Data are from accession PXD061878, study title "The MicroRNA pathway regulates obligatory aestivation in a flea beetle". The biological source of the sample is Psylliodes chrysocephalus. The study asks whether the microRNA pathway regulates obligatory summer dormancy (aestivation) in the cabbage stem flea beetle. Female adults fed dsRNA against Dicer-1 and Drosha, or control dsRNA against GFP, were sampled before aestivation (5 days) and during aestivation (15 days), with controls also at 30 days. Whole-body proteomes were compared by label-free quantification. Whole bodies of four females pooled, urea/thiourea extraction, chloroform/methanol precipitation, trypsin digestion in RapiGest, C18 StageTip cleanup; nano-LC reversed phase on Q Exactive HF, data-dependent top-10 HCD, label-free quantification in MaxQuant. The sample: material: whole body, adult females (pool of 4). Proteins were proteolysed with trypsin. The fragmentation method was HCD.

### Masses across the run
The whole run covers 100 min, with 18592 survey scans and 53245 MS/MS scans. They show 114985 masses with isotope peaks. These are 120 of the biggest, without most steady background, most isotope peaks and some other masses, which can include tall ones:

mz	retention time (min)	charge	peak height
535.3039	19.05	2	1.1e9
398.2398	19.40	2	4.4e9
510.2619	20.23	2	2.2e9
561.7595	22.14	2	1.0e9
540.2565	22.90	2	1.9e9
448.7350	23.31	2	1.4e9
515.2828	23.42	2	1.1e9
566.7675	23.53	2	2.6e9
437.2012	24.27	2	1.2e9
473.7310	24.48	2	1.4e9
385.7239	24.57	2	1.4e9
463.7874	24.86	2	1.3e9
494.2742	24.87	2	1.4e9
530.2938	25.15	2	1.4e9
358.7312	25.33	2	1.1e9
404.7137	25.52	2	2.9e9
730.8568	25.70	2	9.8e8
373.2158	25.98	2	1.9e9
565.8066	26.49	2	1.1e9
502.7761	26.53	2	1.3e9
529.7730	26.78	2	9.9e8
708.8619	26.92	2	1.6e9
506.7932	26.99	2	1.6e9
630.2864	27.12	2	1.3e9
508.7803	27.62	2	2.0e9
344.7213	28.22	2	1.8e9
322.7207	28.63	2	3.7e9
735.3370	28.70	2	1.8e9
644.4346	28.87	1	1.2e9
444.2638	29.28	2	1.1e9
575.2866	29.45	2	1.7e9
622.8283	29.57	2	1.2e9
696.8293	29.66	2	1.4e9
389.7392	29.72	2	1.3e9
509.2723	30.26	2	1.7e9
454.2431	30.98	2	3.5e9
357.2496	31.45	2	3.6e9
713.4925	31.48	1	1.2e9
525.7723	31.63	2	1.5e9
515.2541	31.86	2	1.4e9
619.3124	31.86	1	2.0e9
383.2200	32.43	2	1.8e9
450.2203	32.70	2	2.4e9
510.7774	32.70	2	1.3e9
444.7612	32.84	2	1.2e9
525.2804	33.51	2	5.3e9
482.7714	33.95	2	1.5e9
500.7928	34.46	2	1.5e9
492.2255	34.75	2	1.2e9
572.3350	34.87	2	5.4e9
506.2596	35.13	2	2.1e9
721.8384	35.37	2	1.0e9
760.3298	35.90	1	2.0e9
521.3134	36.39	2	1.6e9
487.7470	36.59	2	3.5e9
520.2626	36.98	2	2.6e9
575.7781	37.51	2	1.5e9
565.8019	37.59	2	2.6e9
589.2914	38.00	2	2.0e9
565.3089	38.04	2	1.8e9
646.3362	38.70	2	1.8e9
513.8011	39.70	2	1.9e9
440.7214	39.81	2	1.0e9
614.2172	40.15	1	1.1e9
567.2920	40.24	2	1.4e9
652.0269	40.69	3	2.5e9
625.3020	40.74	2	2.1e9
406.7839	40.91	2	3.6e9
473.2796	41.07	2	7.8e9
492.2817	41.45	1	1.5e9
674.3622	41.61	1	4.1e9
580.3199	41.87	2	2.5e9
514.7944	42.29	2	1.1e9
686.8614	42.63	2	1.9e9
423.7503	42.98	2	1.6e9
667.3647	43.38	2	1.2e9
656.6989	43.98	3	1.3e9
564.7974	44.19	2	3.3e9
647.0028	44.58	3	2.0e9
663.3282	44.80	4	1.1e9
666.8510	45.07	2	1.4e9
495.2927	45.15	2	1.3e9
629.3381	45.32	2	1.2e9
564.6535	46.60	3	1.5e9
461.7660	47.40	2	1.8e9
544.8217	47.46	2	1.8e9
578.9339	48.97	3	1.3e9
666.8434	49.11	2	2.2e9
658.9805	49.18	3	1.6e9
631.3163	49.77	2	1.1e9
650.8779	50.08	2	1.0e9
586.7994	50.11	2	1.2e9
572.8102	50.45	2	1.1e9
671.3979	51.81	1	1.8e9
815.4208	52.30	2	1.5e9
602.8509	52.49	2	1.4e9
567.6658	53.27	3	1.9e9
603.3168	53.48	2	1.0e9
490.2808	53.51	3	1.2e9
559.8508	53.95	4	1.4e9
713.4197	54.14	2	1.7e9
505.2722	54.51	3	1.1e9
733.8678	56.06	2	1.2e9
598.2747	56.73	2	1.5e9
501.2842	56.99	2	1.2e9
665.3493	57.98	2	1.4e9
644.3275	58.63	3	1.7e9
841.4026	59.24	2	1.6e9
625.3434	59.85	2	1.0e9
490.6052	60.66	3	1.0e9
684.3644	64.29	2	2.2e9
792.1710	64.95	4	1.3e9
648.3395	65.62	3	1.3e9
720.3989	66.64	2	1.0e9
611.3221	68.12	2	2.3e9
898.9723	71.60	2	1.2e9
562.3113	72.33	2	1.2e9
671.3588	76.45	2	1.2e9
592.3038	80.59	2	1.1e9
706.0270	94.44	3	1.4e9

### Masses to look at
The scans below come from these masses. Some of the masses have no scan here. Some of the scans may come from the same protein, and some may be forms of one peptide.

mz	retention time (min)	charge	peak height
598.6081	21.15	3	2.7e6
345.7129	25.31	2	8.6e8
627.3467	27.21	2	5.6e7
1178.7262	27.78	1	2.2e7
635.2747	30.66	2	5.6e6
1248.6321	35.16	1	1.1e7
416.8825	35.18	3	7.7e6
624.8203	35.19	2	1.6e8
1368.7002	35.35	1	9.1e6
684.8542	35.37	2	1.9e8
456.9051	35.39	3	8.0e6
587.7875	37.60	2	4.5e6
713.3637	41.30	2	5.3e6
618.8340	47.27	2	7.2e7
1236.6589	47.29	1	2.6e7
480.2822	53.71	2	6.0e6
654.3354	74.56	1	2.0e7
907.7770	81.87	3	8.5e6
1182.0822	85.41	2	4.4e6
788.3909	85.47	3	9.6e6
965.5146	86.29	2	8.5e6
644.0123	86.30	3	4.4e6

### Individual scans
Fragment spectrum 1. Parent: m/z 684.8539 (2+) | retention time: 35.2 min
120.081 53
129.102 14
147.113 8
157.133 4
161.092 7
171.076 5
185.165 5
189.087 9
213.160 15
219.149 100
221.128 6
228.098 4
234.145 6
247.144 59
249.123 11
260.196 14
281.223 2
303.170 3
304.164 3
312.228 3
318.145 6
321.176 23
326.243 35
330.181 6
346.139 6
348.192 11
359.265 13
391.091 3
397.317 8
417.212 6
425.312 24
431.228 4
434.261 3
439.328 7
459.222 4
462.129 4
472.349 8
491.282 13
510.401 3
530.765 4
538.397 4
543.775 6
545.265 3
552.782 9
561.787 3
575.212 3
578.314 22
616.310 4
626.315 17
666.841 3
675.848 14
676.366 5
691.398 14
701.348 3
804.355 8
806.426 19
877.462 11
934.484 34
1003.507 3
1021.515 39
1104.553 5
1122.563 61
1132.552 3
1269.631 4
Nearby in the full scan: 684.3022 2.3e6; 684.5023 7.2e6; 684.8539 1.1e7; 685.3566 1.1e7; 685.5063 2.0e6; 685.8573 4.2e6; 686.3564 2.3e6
Peak assignments: 147.113 y1 | 234.145 y2 | 321.176 y3 | 434.261 y4 | 491.282 y5 | 578.314 y6 | 691.398 y7 | 806.426 y8 | 877.462 y9 | 934.484 y10 | 1021.515 y11 | 1122.563 y12 | 561.787 y12++ | 1269.631 y13 | 247.144 b2 | 348.192 b3 | 129.102 y1-H2O | 303.170 y3-H2O | 1003.507 y11-H2O | 1104.553 y12-H2O | 552.782 y12-H2O++ | 626.315 y13-H2O++ | 330.181 b3-H2O | 417.212 b4-H2O | 219.149 a2 | 675.848 parent-H2O++ | 161.092 internal TS-CO | 171.076 internal TS-H2O | 189.087 internal TS | 221.128 internal FT-CO | 249.123 internal FT | 120.081 Imm-F
Proposed sequence: VFTSGADLSGISSK
Assignment confidence: near certain
Competing matches: none found
Protein: Serpin domain-containing protein (PSYICH_LOCUS5974, A0A9P0CSX8)

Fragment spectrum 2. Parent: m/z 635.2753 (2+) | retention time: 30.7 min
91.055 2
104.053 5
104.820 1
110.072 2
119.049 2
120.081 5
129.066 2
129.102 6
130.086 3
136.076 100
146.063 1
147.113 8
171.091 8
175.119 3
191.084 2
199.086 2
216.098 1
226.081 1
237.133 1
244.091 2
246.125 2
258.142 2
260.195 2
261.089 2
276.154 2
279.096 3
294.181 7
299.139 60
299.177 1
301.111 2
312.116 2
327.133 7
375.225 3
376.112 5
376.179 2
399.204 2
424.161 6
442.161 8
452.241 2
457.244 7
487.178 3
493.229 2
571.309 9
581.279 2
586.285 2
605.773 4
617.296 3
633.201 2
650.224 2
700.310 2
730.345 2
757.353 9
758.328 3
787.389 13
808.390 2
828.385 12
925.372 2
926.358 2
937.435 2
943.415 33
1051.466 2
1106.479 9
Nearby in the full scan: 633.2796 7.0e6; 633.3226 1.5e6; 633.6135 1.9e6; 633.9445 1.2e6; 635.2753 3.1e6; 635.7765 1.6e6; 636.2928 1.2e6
Peak assignments: 147.113 y1 | 294.181 y2 | 457.244 y3 | 586.285 y4 | 757.353 y6 | 828.385 y7 | 943.415 y8 | 1106.479 y9 | 327.133 b2 | 442.161 b3 | 129.102 y1-H2O | 130.086 y1-NH3 | 299.139 a2 | 129.066 internal AG | 216.098 internal NE-CO | 226.081 internal NE-H2O | 244.091 internal NE | 279.096 internal YD | 120.081 Imm-F | 136.076 Imm-Y
Proposed sequence: YYDAGNEYFK
Assignment confidence: near certain
Competing matches: none found
Protein: Ubiquitin carboxyl-terminal hydrolase (PSYICH_LOCUS233, A0A9P0G6Y2)

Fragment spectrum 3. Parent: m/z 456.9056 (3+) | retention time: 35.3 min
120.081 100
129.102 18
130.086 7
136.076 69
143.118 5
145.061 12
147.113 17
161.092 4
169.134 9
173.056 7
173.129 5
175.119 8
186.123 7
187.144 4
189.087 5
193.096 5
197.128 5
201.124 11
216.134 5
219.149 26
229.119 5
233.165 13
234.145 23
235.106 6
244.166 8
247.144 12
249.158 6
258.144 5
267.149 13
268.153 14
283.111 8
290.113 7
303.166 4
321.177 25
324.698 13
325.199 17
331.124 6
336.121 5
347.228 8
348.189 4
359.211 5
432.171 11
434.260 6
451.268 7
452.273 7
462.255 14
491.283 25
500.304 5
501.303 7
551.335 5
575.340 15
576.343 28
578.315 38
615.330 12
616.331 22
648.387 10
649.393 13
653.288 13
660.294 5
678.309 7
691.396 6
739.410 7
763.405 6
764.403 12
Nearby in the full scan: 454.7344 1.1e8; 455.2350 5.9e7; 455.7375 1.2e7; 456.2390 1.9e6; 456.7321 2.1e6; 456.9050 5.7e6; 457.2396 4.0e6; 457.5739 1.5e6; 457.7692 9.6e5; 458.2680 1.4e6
Same neutral mass as scan 1, at another charge and at about the same time. Recurring here: scan 1's b3, y1, y2, y3, y4, y5, y6 and y7.
Peak assignments: 147.113 y1 | 234.145 y2 | 321.177 y3 | 161.092 y3++ | 434.260 y4 | 491.283 y5 | 578.315 y6 | 691.396 y7 | 247.144 b2 | 348.189 b3 | 678.309 b7 | 129.102 y1-H2O | 130.086 y1-NH3 | 216.134 y2-H2O | 303.166 y3-H2O | 660.294 b7-H2O | 219.149 a2 | 258.144 internal LSG | 331.124 internal SGAD | 120.081 Imm-F
Proposed sequence: VFTSGADLSGISSK
Assignment confidence: near certain
Competing matches: none found
Protein: Serpin domain-containing protein (PSYICH_LOCUS5974, A0A9P0CSX8)

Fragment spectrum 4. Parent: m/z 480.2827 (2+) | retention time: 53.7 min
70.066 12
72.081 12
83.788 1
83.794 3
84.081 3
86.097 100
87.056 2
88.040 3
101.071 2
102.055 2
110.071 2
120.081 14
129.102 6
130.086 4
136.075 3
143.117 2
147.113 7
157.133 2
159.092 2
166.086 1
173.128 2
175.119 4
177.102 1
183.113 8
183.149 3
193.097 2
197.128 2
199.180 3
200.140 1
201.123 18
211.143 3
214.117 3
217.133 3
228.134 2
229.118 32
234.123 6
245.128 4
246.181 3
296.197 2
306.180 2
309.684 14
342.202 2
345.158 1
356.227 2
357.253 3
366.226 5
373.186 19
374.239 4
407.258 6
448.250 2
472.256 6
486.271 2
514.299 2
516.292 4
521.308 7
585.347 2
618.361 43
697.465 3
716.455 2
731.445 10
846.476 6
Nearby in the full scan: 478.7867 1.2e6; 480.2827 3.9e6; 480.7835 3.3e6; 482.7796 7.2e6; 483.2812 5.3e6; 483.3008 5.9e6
Peak assignments: 147.113 y1 | 246.181 y2 | 374.239 y3 | 521.308 y4 | 618.361 y5 | 309.684 y5++ | 731.445 y6 | 366.226 y6++ | 846.476 y7 | 229.118 b2 | 342.202 b3 | 129.102 y1-H2O | 130.086 y1-NH3 | 356.227 y3-H2O | 201.123 a2 | 183.149 internal LP-CO | 200.140 internal QV-CO | 211.143 internal LP | 217.133 internal PF-CO | 228.134 internal QV | 245.128 internal PF | 373.186 internal PFQ | 472.256 internal PFQV | 486.271 internal LPFQ | 70.066 Imm-P | 72.081 Imm-V | 84.081 Imm-K-NH3 | 86.097 Imm-L/I | 88.040 Imm-D | 101.071 Imm-Q | 120.081 Imm-F
Proposed sequence: LDLPFQVK
Assignment confidence: near certain
Competing matches: none found
Protein: RZZ complex subunit KNTC1/ROD C-terminal domain-containing protein (PSYICH_LOCUS7244, A0A9P0G801)

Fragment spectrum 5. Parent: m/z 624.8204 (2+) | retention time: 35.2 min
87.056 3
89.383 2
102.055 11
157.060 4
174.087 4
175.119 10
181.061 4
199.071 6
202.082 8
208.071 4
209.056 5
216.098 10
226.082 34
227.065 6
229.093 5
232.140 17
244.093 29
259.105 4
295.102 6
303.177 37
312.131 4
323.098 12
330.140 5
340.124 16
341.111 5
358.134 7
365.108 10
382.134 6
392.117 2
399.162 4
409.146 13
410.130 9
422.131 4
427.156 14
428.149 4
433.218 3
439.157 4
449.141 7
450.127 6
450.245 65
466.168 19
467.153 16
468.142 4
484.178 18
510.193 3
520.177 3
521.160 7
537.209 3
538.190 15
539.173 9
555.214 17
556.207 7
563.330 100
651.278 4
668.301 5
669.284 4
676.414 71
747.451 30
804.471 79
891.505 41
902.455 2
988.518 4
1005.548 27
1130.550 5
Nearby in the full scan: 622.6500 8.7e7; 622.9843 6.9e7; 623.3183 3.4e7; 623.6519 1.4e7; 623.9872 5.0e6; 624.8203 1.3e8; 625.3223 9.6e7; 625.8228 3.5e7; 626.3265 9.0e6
Peak assignments: 175.119 y1 | 232.140 y2 | 303.177 y3 | 450.245 y4 | 563.330 y5 | 676.414 y6 | 747.451 y7 | 804.471 y8 | 891.505 y9 | 1005.548 y10 | 244.093 b2 | 358.134 b3 | 433.218 y4-NH3 | 988.518 y10-NH3 | 226.082 b2-H2O | 227.065 b2-NH3 | 340.124 b3-H2O | 341.111 b3-NH3 | 427.156 b4-H2O | 484.178 b5-H2O | 555.214 b6-H2O | 668.301 b7-H2O | 669.284 b7-NH3 | 102.055 a1 | 216.098 a2 | 330.140 a3 | 174.087 internal NS-CO | 202.082 internal NS | 229.093 internal NN | 259.105 internal NSG | 87.056 Imm-N
Proposed sequence: ENNSGAILFAGR
Assignment confidence: near certain
Competing matches: none found
Protein: Serpin domain-containing protein (PSYICH_LOCUS5974, A0A9P0CSX8)

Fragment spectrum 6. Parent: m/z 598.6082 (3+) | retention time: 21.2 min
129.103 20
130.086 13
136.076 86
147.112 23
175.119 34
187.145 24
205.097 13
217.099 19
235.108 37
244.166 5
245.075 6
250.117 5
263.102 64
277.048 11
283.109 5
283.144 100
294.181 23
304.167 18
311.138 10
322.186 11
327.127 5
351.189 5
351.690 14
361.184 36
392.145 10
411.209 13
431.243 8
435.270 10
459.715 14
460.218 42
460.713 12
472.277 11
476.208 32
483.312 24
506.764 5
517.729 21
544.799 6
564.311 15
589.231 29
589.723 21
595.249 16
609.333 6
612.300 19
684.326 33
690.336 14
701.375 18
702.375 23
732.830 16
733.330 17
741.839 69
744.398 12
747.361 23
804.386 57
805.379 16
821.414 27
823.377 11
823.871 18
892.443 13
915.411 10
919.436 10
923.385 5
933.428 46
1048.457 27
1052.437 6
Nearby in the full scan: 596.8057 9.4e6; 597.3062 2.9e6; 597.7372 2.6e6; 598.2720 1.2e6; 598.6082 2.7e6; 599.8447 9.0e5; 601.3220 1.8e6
Peak assignments: 147.112 y1 | 294.181 y2 | 431.243 y3 | 744.398 y6 | 612.300 y11++ | 684.326 y13++ | 741.839 y14++ | 823.377 y15++ | 311.138 b2 | 129.103 y1-H2O | 130.086 y1-NH3 | 732.830 y14-H2O++ | 733.330 y14-NH3++ | 283.144 a2 | 322.186 internal HAI | 136.076 Imm-Y
Proposed sequence: FYDGSGGNNHAIEHFK at M+1
Assignment confidence: near certain
Competing matches: none found
Protein: Ubiquitin carboxyl-terminal hydrolase (PSYICH_LOCUS233, A0A9P0G6Y2)

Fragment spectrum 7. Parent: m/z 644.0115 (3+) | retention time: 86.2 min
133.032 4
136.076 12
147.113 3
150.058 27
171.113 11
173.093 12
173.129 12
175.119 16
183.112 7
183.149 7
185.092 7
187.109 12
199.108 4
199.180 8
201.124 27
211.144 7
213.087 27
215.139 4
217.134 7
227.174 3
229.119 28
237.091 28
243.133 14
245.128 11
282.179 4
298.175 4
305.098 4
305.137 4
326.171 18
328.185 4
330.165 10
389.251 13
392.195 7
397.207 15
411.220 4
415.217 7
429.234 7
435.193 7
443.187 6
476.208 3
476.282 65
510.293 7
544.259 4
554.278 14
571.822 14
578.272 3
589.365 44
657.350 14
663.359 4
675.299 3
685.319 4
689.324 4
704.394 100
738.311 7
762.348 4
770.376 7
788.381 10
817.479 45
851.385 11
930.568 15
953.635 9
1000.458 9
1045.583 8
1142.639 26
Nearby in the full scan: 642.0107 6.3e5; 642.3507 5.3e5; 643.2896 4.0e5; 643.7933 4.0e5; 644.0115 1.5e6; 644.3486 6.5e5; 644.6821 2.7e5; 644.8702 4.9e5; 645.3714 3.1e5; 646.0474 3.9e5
Peak assignments: 175.119 y1 | 389.251 y3 | 476.282 y4 | 589.365 y5 | 704.394 y6 | 817.479 y7 | 930.568 y8 | 1045.583 y9 | 1142.639 y10 | 571.822 y10++ | 229.119 b2 | 328.185 b3 | 415.217 b4 | 657.350 b6 | 788.381 b7 | 1000.458 b9 | 397.207 b4-H2O | 510.293 b5-H2O | 770.376 b7-H2O | 201.124 a2 | 185.092 internal PD-CO | 187.109 internal VS | 199.180 internal IL-CO | 213.087 internal PD | 215.139 internal TL | 227.174 internal IL | 243.133 internal IE | 326.171 internal PDI | 330.165 internal SIE | 429.234 internal VSIE | 554.278 internal PDILD
Proposed sequence: LDVSIEMPDILDISTLR
Assignment confidence: near certain
Competing matches: none found
Protein: Ubiquitin carboxyl-terminal hydrolase (PSYICH_LOCUS233, A0A9P0G6Y2)

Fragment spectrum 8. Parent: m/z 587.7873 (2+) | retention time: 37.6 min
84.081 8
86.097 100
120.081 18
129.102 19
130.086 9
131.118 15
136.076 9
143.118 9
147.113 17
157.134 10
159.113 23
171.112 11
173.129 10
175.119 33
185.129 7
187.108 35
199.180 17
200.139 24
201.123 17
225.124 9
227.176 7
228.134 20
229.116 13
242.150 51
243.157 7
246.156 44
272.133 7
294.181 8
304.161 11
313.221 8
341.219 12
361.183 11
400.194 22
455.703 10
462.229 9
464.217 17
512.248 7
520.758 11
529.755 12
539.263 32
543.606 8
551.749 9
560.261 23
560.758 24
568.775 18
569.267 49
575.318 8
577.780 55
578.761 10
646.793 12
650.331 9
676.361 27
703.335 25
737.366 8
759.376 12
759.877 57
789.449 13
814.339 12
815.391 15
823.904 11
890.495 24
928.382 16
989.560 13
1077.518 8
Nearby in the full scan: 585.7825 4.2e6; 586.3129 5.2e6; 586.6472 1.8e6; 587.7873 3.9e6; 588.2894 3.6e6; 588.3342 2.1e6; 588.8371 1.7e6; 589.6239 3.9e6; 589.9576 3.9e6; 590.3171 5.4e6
Peak assignments: 147.113 y1 | 294.181 y2 | 650.331 y5 | 462.229 y7++ | 1077.518 y9 | 539.263 y9++ | 129.102 y1-H2O | 130.086 y1-NH3 | 84.081 Imm-K-NH3 | 86.097 Imm-L/I | 120.081 Imm-F
Proposed sequence: PPGIC(cam)PQMFK
Assignment confidence: toss-up
Competing matches: none found
Protein: Ubiquitin carboxyl-terminal hydrolase (PSYICH_LOCUS233, A0A9P0G6Y2), if the peptide is right

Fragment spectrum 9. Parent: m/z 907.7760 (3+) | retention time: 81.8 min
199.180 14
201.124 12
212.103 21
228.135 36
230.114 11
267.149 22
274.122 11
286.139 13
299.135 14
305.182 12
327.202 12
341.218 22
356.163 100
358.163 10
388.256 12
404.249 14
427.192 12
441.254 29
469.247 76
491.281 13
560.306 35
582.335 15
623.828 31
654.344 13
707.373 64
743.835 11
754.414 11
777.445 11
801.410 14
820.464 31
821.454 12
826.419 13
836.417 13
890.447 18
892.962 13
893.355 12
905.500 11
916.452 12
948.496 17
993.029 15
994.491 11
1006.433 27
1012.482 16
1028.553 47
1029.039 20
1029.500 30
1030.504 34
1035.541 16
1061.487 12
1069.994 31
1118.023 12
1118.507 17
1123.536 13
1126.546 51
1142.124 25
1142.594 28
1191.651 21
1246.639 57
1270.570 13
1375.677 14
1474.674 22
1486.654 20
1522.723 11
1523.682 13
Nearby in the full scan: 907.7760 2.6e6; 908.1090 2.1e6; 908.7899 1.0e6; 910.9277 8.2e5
Peak assignments: 404.249 y4 | 491.281 y5 | 654.344 y6 | 801.410 y7 | 1029.500 y9 | 267.149 a2 | 1030.504 y9 13C
Proposed sequence: FFSC(cam)LESFTQSELINNFYSSAVK at M+3
Assignment confidence: very likely
Competing matches: none found
Protein: Ubiquitin carboxyl-terminal hydrolase (PSYICH_LOCUS233, A0A9P0G6Y2)

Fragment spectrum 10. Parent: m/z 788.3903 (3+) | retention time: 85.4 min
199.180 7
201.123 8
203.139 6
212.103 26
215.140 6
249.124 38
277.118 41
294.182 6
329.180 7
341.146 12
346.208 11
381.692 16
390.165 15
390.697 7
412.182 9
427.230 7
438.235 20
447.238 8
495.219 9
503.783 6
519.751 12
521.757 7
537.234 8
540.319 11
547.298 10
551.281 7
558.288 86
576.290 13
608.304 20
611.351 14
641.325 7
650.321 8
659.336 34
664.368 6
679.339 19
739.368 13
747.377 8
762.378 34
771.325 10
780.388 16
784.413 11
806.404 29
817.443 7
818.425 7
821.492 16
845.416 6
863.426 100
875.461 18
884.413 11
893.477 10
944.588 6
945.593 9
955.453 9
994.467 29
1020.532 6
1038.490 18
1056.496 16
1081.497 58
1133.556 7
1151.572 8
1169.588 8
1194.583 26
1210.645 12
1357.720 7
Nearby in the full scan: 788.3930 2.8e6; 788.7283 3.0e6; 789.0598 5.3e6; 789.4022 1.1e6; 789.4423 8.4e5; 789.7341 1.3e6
Peak assignments: 346.208 y3 | 558.288 y5 | 659.336 y6 | 806.404 y7 | 863.426 y8 | 994.467 y9 | 1081.497 y10 | 1194.583 y11 | 739.368 y21+++ | 277.118 b2 | 771.325 b7 | 884.413 b8 | 955.453 b9 | 1056.496 b10 | 1169.588 b11 | 201.123 y2-NH3 | 329.180 y3-NH3 | 641.325 y6-H2O | 845.416 y8-H2O | 1038.490 b10-H2O | 1151.572 b11-H2O | 249.124 a2 | 212.103 internal PN | 215.140 internal TI | 341.146 internal EPN | 412.182 internal PDQA | 495.219 internal PNPDA | 608.304 internal PNPDAL
Proposed sequence: FEPNPDALATIISMGFTPDQAK
Assignment confidence: near certain
Competing matches: none found
Protein: Ubiquitin carboxyl-terminal hydrolase (PSYICH_LOCUS233, A0A9P0G6Y2)

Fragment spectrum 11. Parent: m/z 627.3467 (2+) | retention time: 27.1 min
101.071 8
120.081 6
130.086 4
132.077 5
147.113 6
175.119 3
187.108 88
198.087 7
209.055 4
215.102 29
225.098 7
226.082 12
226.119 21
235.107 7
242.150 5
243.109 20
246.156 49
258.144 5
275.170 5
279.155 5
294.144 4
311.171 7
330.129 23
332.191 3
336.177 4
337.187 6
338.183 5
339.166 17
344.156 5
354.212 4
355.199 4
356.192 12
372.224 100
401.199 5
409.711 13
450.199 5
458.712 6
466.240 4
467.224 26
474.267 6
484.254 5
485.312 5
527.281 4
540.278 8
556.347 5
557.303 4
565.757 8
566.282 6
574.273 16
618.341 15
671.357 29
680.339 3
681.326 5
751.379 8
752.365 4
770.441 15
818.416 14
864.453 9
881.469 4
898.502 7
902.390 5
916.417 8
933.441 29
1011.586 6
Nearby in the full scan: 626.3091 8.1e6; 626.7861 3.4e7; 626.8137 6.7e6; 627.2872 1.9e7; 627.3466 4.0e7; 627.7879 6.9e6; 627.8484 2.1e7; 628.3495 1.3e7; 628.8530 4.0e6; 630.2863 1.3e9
Peak assignments: 147.113 y1 | 275.170 y2 | 372.224 y3 | 485.312 y4 | 556.347 y5 | 770.441 y7 | 898.502 y8 | 1011.586 y9 | 243.109 b2 | 356.192 b3 | 484.254 b4 | 130.086 y1-NH3 | 258.144 y2-NH3 | 354.212 y3-H2O | 355.199 y3-NH3 | 881.469 y8-NH3 | 225.098 b2-H2O | 226.082 b2-NH3 | 338.183 b3-H2O | 339.166 b3-NH3 | 466.240 b4-H2O | 467.224 b4-NH3 | 680.339 b6-H2O | 681.326 b6-NH3 | 751.379 b7-H2O | 752.365 b7-NH3 | 864.453 b8-H2O | 101.071 a1 | 618.341 parent-H2O++ | 187.108 internal VD-CO | 215.102 internal VD | 226.119 internal PQ | 242.150 internal LQ
Proposed sequence: QNLQVDAIPQK
Assignment confidence: near certain
Competing matches: none found
Protein: Serpin domain-containing protein (PSYICH_LOCUS5974, A0A9P0CSX8)

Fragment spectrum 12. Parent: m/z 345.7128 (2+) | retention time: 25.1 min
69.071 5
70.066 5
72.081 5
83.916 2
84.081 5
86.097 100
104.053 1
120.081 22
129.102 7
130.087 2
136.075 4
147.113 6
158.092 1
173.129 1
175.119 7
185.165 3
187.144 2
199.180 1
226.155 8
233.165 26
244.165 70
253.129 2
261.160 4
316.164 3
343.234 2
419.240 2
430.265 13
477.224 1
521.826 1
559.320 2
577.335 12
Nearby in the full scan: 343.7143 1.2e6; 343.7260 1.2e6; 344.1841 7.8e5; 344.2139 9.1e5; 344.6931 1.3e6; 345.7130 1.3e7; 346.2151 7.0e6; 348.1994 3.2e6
Peak assignments: -
Proposed sequence: unidentified

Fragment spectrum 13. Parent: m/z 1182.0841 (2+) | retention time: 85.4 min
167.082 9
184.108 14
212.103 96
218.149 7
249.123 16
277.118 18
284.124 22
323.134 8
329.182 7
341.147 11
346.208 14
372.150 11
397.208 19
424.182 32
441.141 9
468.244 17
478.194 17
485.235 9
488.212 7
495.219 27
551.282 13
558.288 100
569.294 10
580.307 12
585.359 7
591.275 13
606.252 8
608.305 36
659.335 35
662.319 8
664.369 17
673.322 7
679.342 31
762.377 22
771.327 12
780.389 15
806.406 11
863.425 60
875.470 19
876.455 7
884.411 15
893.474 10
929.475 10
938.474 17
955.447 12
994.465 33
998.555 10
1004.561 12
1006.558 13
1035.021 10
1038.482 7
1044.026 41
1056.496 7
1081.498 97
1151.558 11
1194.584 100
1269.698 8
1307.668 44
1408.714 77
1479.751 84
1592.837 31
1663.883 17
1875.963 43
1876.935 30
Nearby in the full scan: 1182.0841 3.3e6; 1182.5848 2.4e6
The same neutral mass as scan 10, in a different charge state and at about the same time. Shared peaks include scan 10's y3, y5, y6, y7, y8, y9, y10 and y11.
Peak assignments: 218.149 y2 | 346.208 y3 | 558.288 y5 | 659.335 y6 | 806.406 y7 | 863.425 y8 | 994.465 y9 | 1081.498 y10 | 1194.584 y11 | 1307.668 y12 | 1408.714 y13 | 1479.751 y14 | 1592.837 y15 | 1663.883 y16 | 1875.963 y18 | 938.474 y18++ | 1044.026 y20++ | 277.118 b2 | 488.212 b4 | 771.327 b7 | 884.411 b8 | 955.447 b9 | 1056.496 b10 | 329.182 y3-NH3 | 929.475 y18-H2O++ | 1035.021 y20-H2O++ | 1038.482 b10-H2O | 1151.558 b11-H2O | 249.123 a2 | 184.108 internal PN-CO | 212.103 internal PN | 284.124 internal PDA | 323.134 internal EPN-H2O | 341.147 internal EPN | 397.208 internal PDAL | 424.182 internal PNPD | 468.244 internal PDALA | 495.219 internal PNPDA | 569.294 internal PDALAT | 608.305 internal PNPDAL
Proposed sequence: FEPNPDALATIISMGFTPDQAK
Assignment confidence: near certain
Competing matches: none found
Protein: Ubiquitin carboxyl-terminal hydrolase (PSYICH_LOCUS233, A0A9P0G6Y2)

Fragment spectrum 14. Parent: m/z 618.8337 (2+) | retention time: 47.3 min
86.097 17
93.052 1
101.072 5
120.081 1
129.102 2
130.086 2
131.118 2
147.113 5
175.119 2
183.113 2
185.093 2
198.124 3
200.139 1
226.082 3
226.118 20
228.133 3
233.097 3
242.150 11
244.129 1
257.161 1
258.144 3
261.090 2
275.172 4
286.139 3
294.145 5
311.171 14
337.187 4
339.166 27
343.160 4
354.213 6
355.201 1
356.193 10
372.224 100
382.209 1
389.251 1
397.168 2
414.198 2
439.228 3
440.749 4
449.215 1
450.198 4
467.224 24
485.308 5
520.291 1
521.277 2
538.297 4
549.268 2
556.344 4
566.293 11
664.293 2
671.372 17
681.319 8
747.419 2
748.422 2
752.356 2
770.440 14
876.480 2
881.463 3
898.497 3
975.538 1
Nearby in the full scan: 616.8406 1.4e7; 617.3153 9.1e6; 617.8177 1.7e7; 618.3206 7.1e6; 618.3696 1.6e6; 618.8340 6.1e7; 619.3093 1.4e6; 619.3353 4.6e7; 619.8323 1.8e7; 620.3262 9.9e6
Compared with scan 11, the neutral mass is about 17.03 Da lighter. The peaks in common include that scan's y1, y2, y3, y4, y5, y7 and y8. Shifted by that mass: scan 11's b2 to 226.082, b3 to 339.166, b4 to 467.224.
Peak assignments: 147.113 y1 | 275.172 y2 | 372.224 y3 | 485.308 y4 | 556.344 y5 | 671.372 y6 | 770.440 y7 | 898.497 y8 | 226.082 b2 | 339.166 b3 | 467.224 b4 | 566.293 b5 | 681.319 b6 | 752.356 b7 | 129.102 y1-H2O | 130.086 y1-NH3 | 257.161 y2-H2O | 258.144 y2-NH3 | 354.213 y3-H2O | 355.201 y3-NH3 | 440.749 y8-H2O++ | 449.215 b4-H2O | 450.198 b4-NH3 | 549.268 b5-NH3 | 664.293 b6-NH3 | 311.171 a3 | 439.228 a4 | 538.297 a5 | 198.124 internal PQ-CO | 200.139 internal NL-CO | 226.118 internal PQ | 228.133 internal NL | 242.150 internal LQ | 286.139 internal VDA | 343.160 internal QVD | 356.193 internal NLQ | 414.198 internal QVDA | 86.097 Imm-L/I | 101.072 Imm-Q
Proposed sequence: (pyro)-QNLQVDAIPQK
Assignment confidence: near certain
Competing matches: none found
Protein: Serpin domain-containing protein (PSYICH_LOCUS5974, A0A9P0CSX8)

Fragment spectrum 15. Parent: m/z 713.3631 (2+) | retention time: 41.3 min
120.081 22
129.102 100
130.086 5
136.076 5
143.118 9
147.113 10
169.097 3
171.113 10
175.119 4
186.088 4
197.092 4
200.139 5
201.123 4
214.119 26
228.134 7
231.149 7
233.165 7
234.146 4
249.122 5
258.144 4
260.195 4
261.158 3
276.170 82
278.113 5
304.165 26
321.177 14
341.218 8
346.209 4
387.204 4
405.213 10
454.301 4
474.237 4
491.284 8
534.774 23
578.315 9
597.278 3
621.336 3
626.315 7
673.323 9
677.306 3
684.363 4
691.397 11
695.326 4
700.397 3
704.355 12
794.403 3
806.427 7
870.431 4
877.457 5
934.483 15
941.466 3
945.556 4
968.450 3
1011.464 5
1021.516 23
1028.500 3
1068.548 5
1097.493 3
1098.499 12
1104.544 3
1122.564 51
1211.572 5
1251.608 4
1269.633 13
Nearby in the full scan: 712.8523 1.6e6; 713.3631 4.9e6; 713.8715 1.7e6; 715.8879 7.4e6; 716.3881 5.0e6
Against scan 3, the neutral mass is about 57.02 Da heavier. Shared peaks include that scan's y1, y2, y3, y5, y6 and y7. Moved by the same mass: scan 3's b2 to 304.165, b3 to 405.213.
Peak assignments: 147.113 y1 | 234.146 y2 | 321.177 y3 | 491.284 y5 | 578.315 y6 | 691.397 y7 | 806.427 y8 | 877.457 y9 | 934.483 y10 | 1021.516 y11 | 1122.564 y12 | 1269.633 y13 | 304.165 b2 | 405.213 b3 | 130.086 y1-NH3 | 1104.544 y12-H2O | 626.315 y13-H2O++ | 387.204 b3-H2O | 474.237 b4-H2O | 129.102 a1 | 276.170 a2 | 704.355 parent-H2O++ | 143.118 internal GI-CO | 171.113 internal GI | 201.123 internal LS | 249.122 internal FT | 258.144 internal LSG | 120.081 Imm-F
Proposed sequence: (cam)-VFTSGADLSGISSK
Assignment confidence: likely
Competing matches: none found
Protein: Serpin domain-containing protein (PSYICH_LOCUS5974, A0A9P0CSX8), if the peptide is right

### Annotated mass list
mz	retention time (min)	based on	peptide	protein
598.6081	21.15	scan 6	FYDGSGGNNHAIEHFK at M+1	Ubiquitin carboxyl-terminal hydrolase (A0A9P0G6Y2)
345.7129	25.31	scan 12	unlabelled	-
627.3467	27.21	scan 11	QNLQVDAIPQK	Serpin domain-containing protein (A0A9P0CSX8)
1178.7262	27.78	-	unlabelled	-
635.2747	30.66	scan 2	YYDAGNEYFK	Ubiquitin carboxyl-terminal hydrolase (A0A9P0G6Y2)
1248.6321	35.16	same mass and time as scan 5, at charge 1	ENNSGAILFAGR	Serpin domain-containing protein (A0A9P0CSX8)
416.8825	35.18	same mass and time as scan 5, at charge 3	ENNSGAILFAGR	Serpin domain-containing protein (A0A9P0CSX8)
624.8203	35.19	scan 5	ENNSGAILFAGR	Serpin domain-containing protein (A0A9P0CSX8)
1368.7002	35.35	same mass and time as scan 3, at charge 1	VFTSGADLSGISSK	Serpin domain-containing protein (A0A9P0CSX8)
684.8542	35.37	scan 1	VFTSGADLSGISSK	Serpin domain-containing protein (A0A9P0CSX8)
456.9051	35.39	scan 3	VFTSGADLSGISSK	Serpin domain-containing protein (A0A9P0CSX8)
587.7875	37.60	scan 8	PPGIC(cam)PQMFK (uncertain)	Ubiquitin carboxyl-terminal hydrolase (A0A9P0G6Y2), if the peptide is right
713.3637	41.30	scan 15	(cam)-VFTSGADLSGISSK (uncertain)	Serpin domain-containing protein (A0A9P0CSX8), if the peptide is right
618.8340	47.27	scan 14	(pyro)-QNLQVDAIPQK	Serpin domain-containing protein (A0A9P0CSX8)
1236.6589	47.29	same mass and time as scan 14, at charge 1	(pyro)-QNLQVDAIPQK	Serpin domain-containing protein (A0A9P0CSX8)
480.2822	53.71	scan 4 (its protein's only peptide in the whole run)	LDLPFQVK	RZZ complex subunit KNTC1/ROD C-terminal domain-containing protein (A0A9P0G801) (rests on one peptide)
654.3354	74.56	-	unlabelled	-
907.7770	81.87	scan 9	FFSC(cam)LESFTQSELINNFYSSAVK at M+3	Ubiquitin carboxyl-terminal hydrolase (A0A9P0G6Y2)
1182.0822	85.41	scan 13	FEPNPDALATIISMGFTPDQAK	Ubiquitin carboxyl-terminal hydrolase (A0A9P0G6Y2)
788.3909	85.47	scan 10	FEPNPDALATIISMGFTPDQAK	Ubiquitin carboxyl-terminal hydrolase (A0A9P0G6Y2)
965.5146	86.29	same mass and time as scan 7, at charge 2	LDVSIEMPDILDISTLR	Ubiquitin carboxyl-terminal hydrolase (A0A9P0G6Y2)
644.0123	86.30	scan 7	LDVSIEMPDILDISTLR	Ubiquitin carboxyl-terminal hydrolase (A0A9P0G6Y2)

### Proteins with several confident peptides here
- Scans 1, 3, 5, 11 and 14: 3 peptides of Serpin domain-containing protein (PSYICH_LOCUS5974, A0A9P0CSX8). These scans cover residues 307-331 and 375-386 of its 389 residues. Scan 15 may belong here too.
- Scans 2, 6, 7, 9, 10 and 13: 5 peptides of Ubiquitin carboxyl-terminal hydrolase (PSYICH_LOCUS233, A0A9P0G6Y2). These scans cover residues 215-230, 347-356, 518-540, 576-592 and 675-696 of its 793 residues. Scan 8 may belong here too.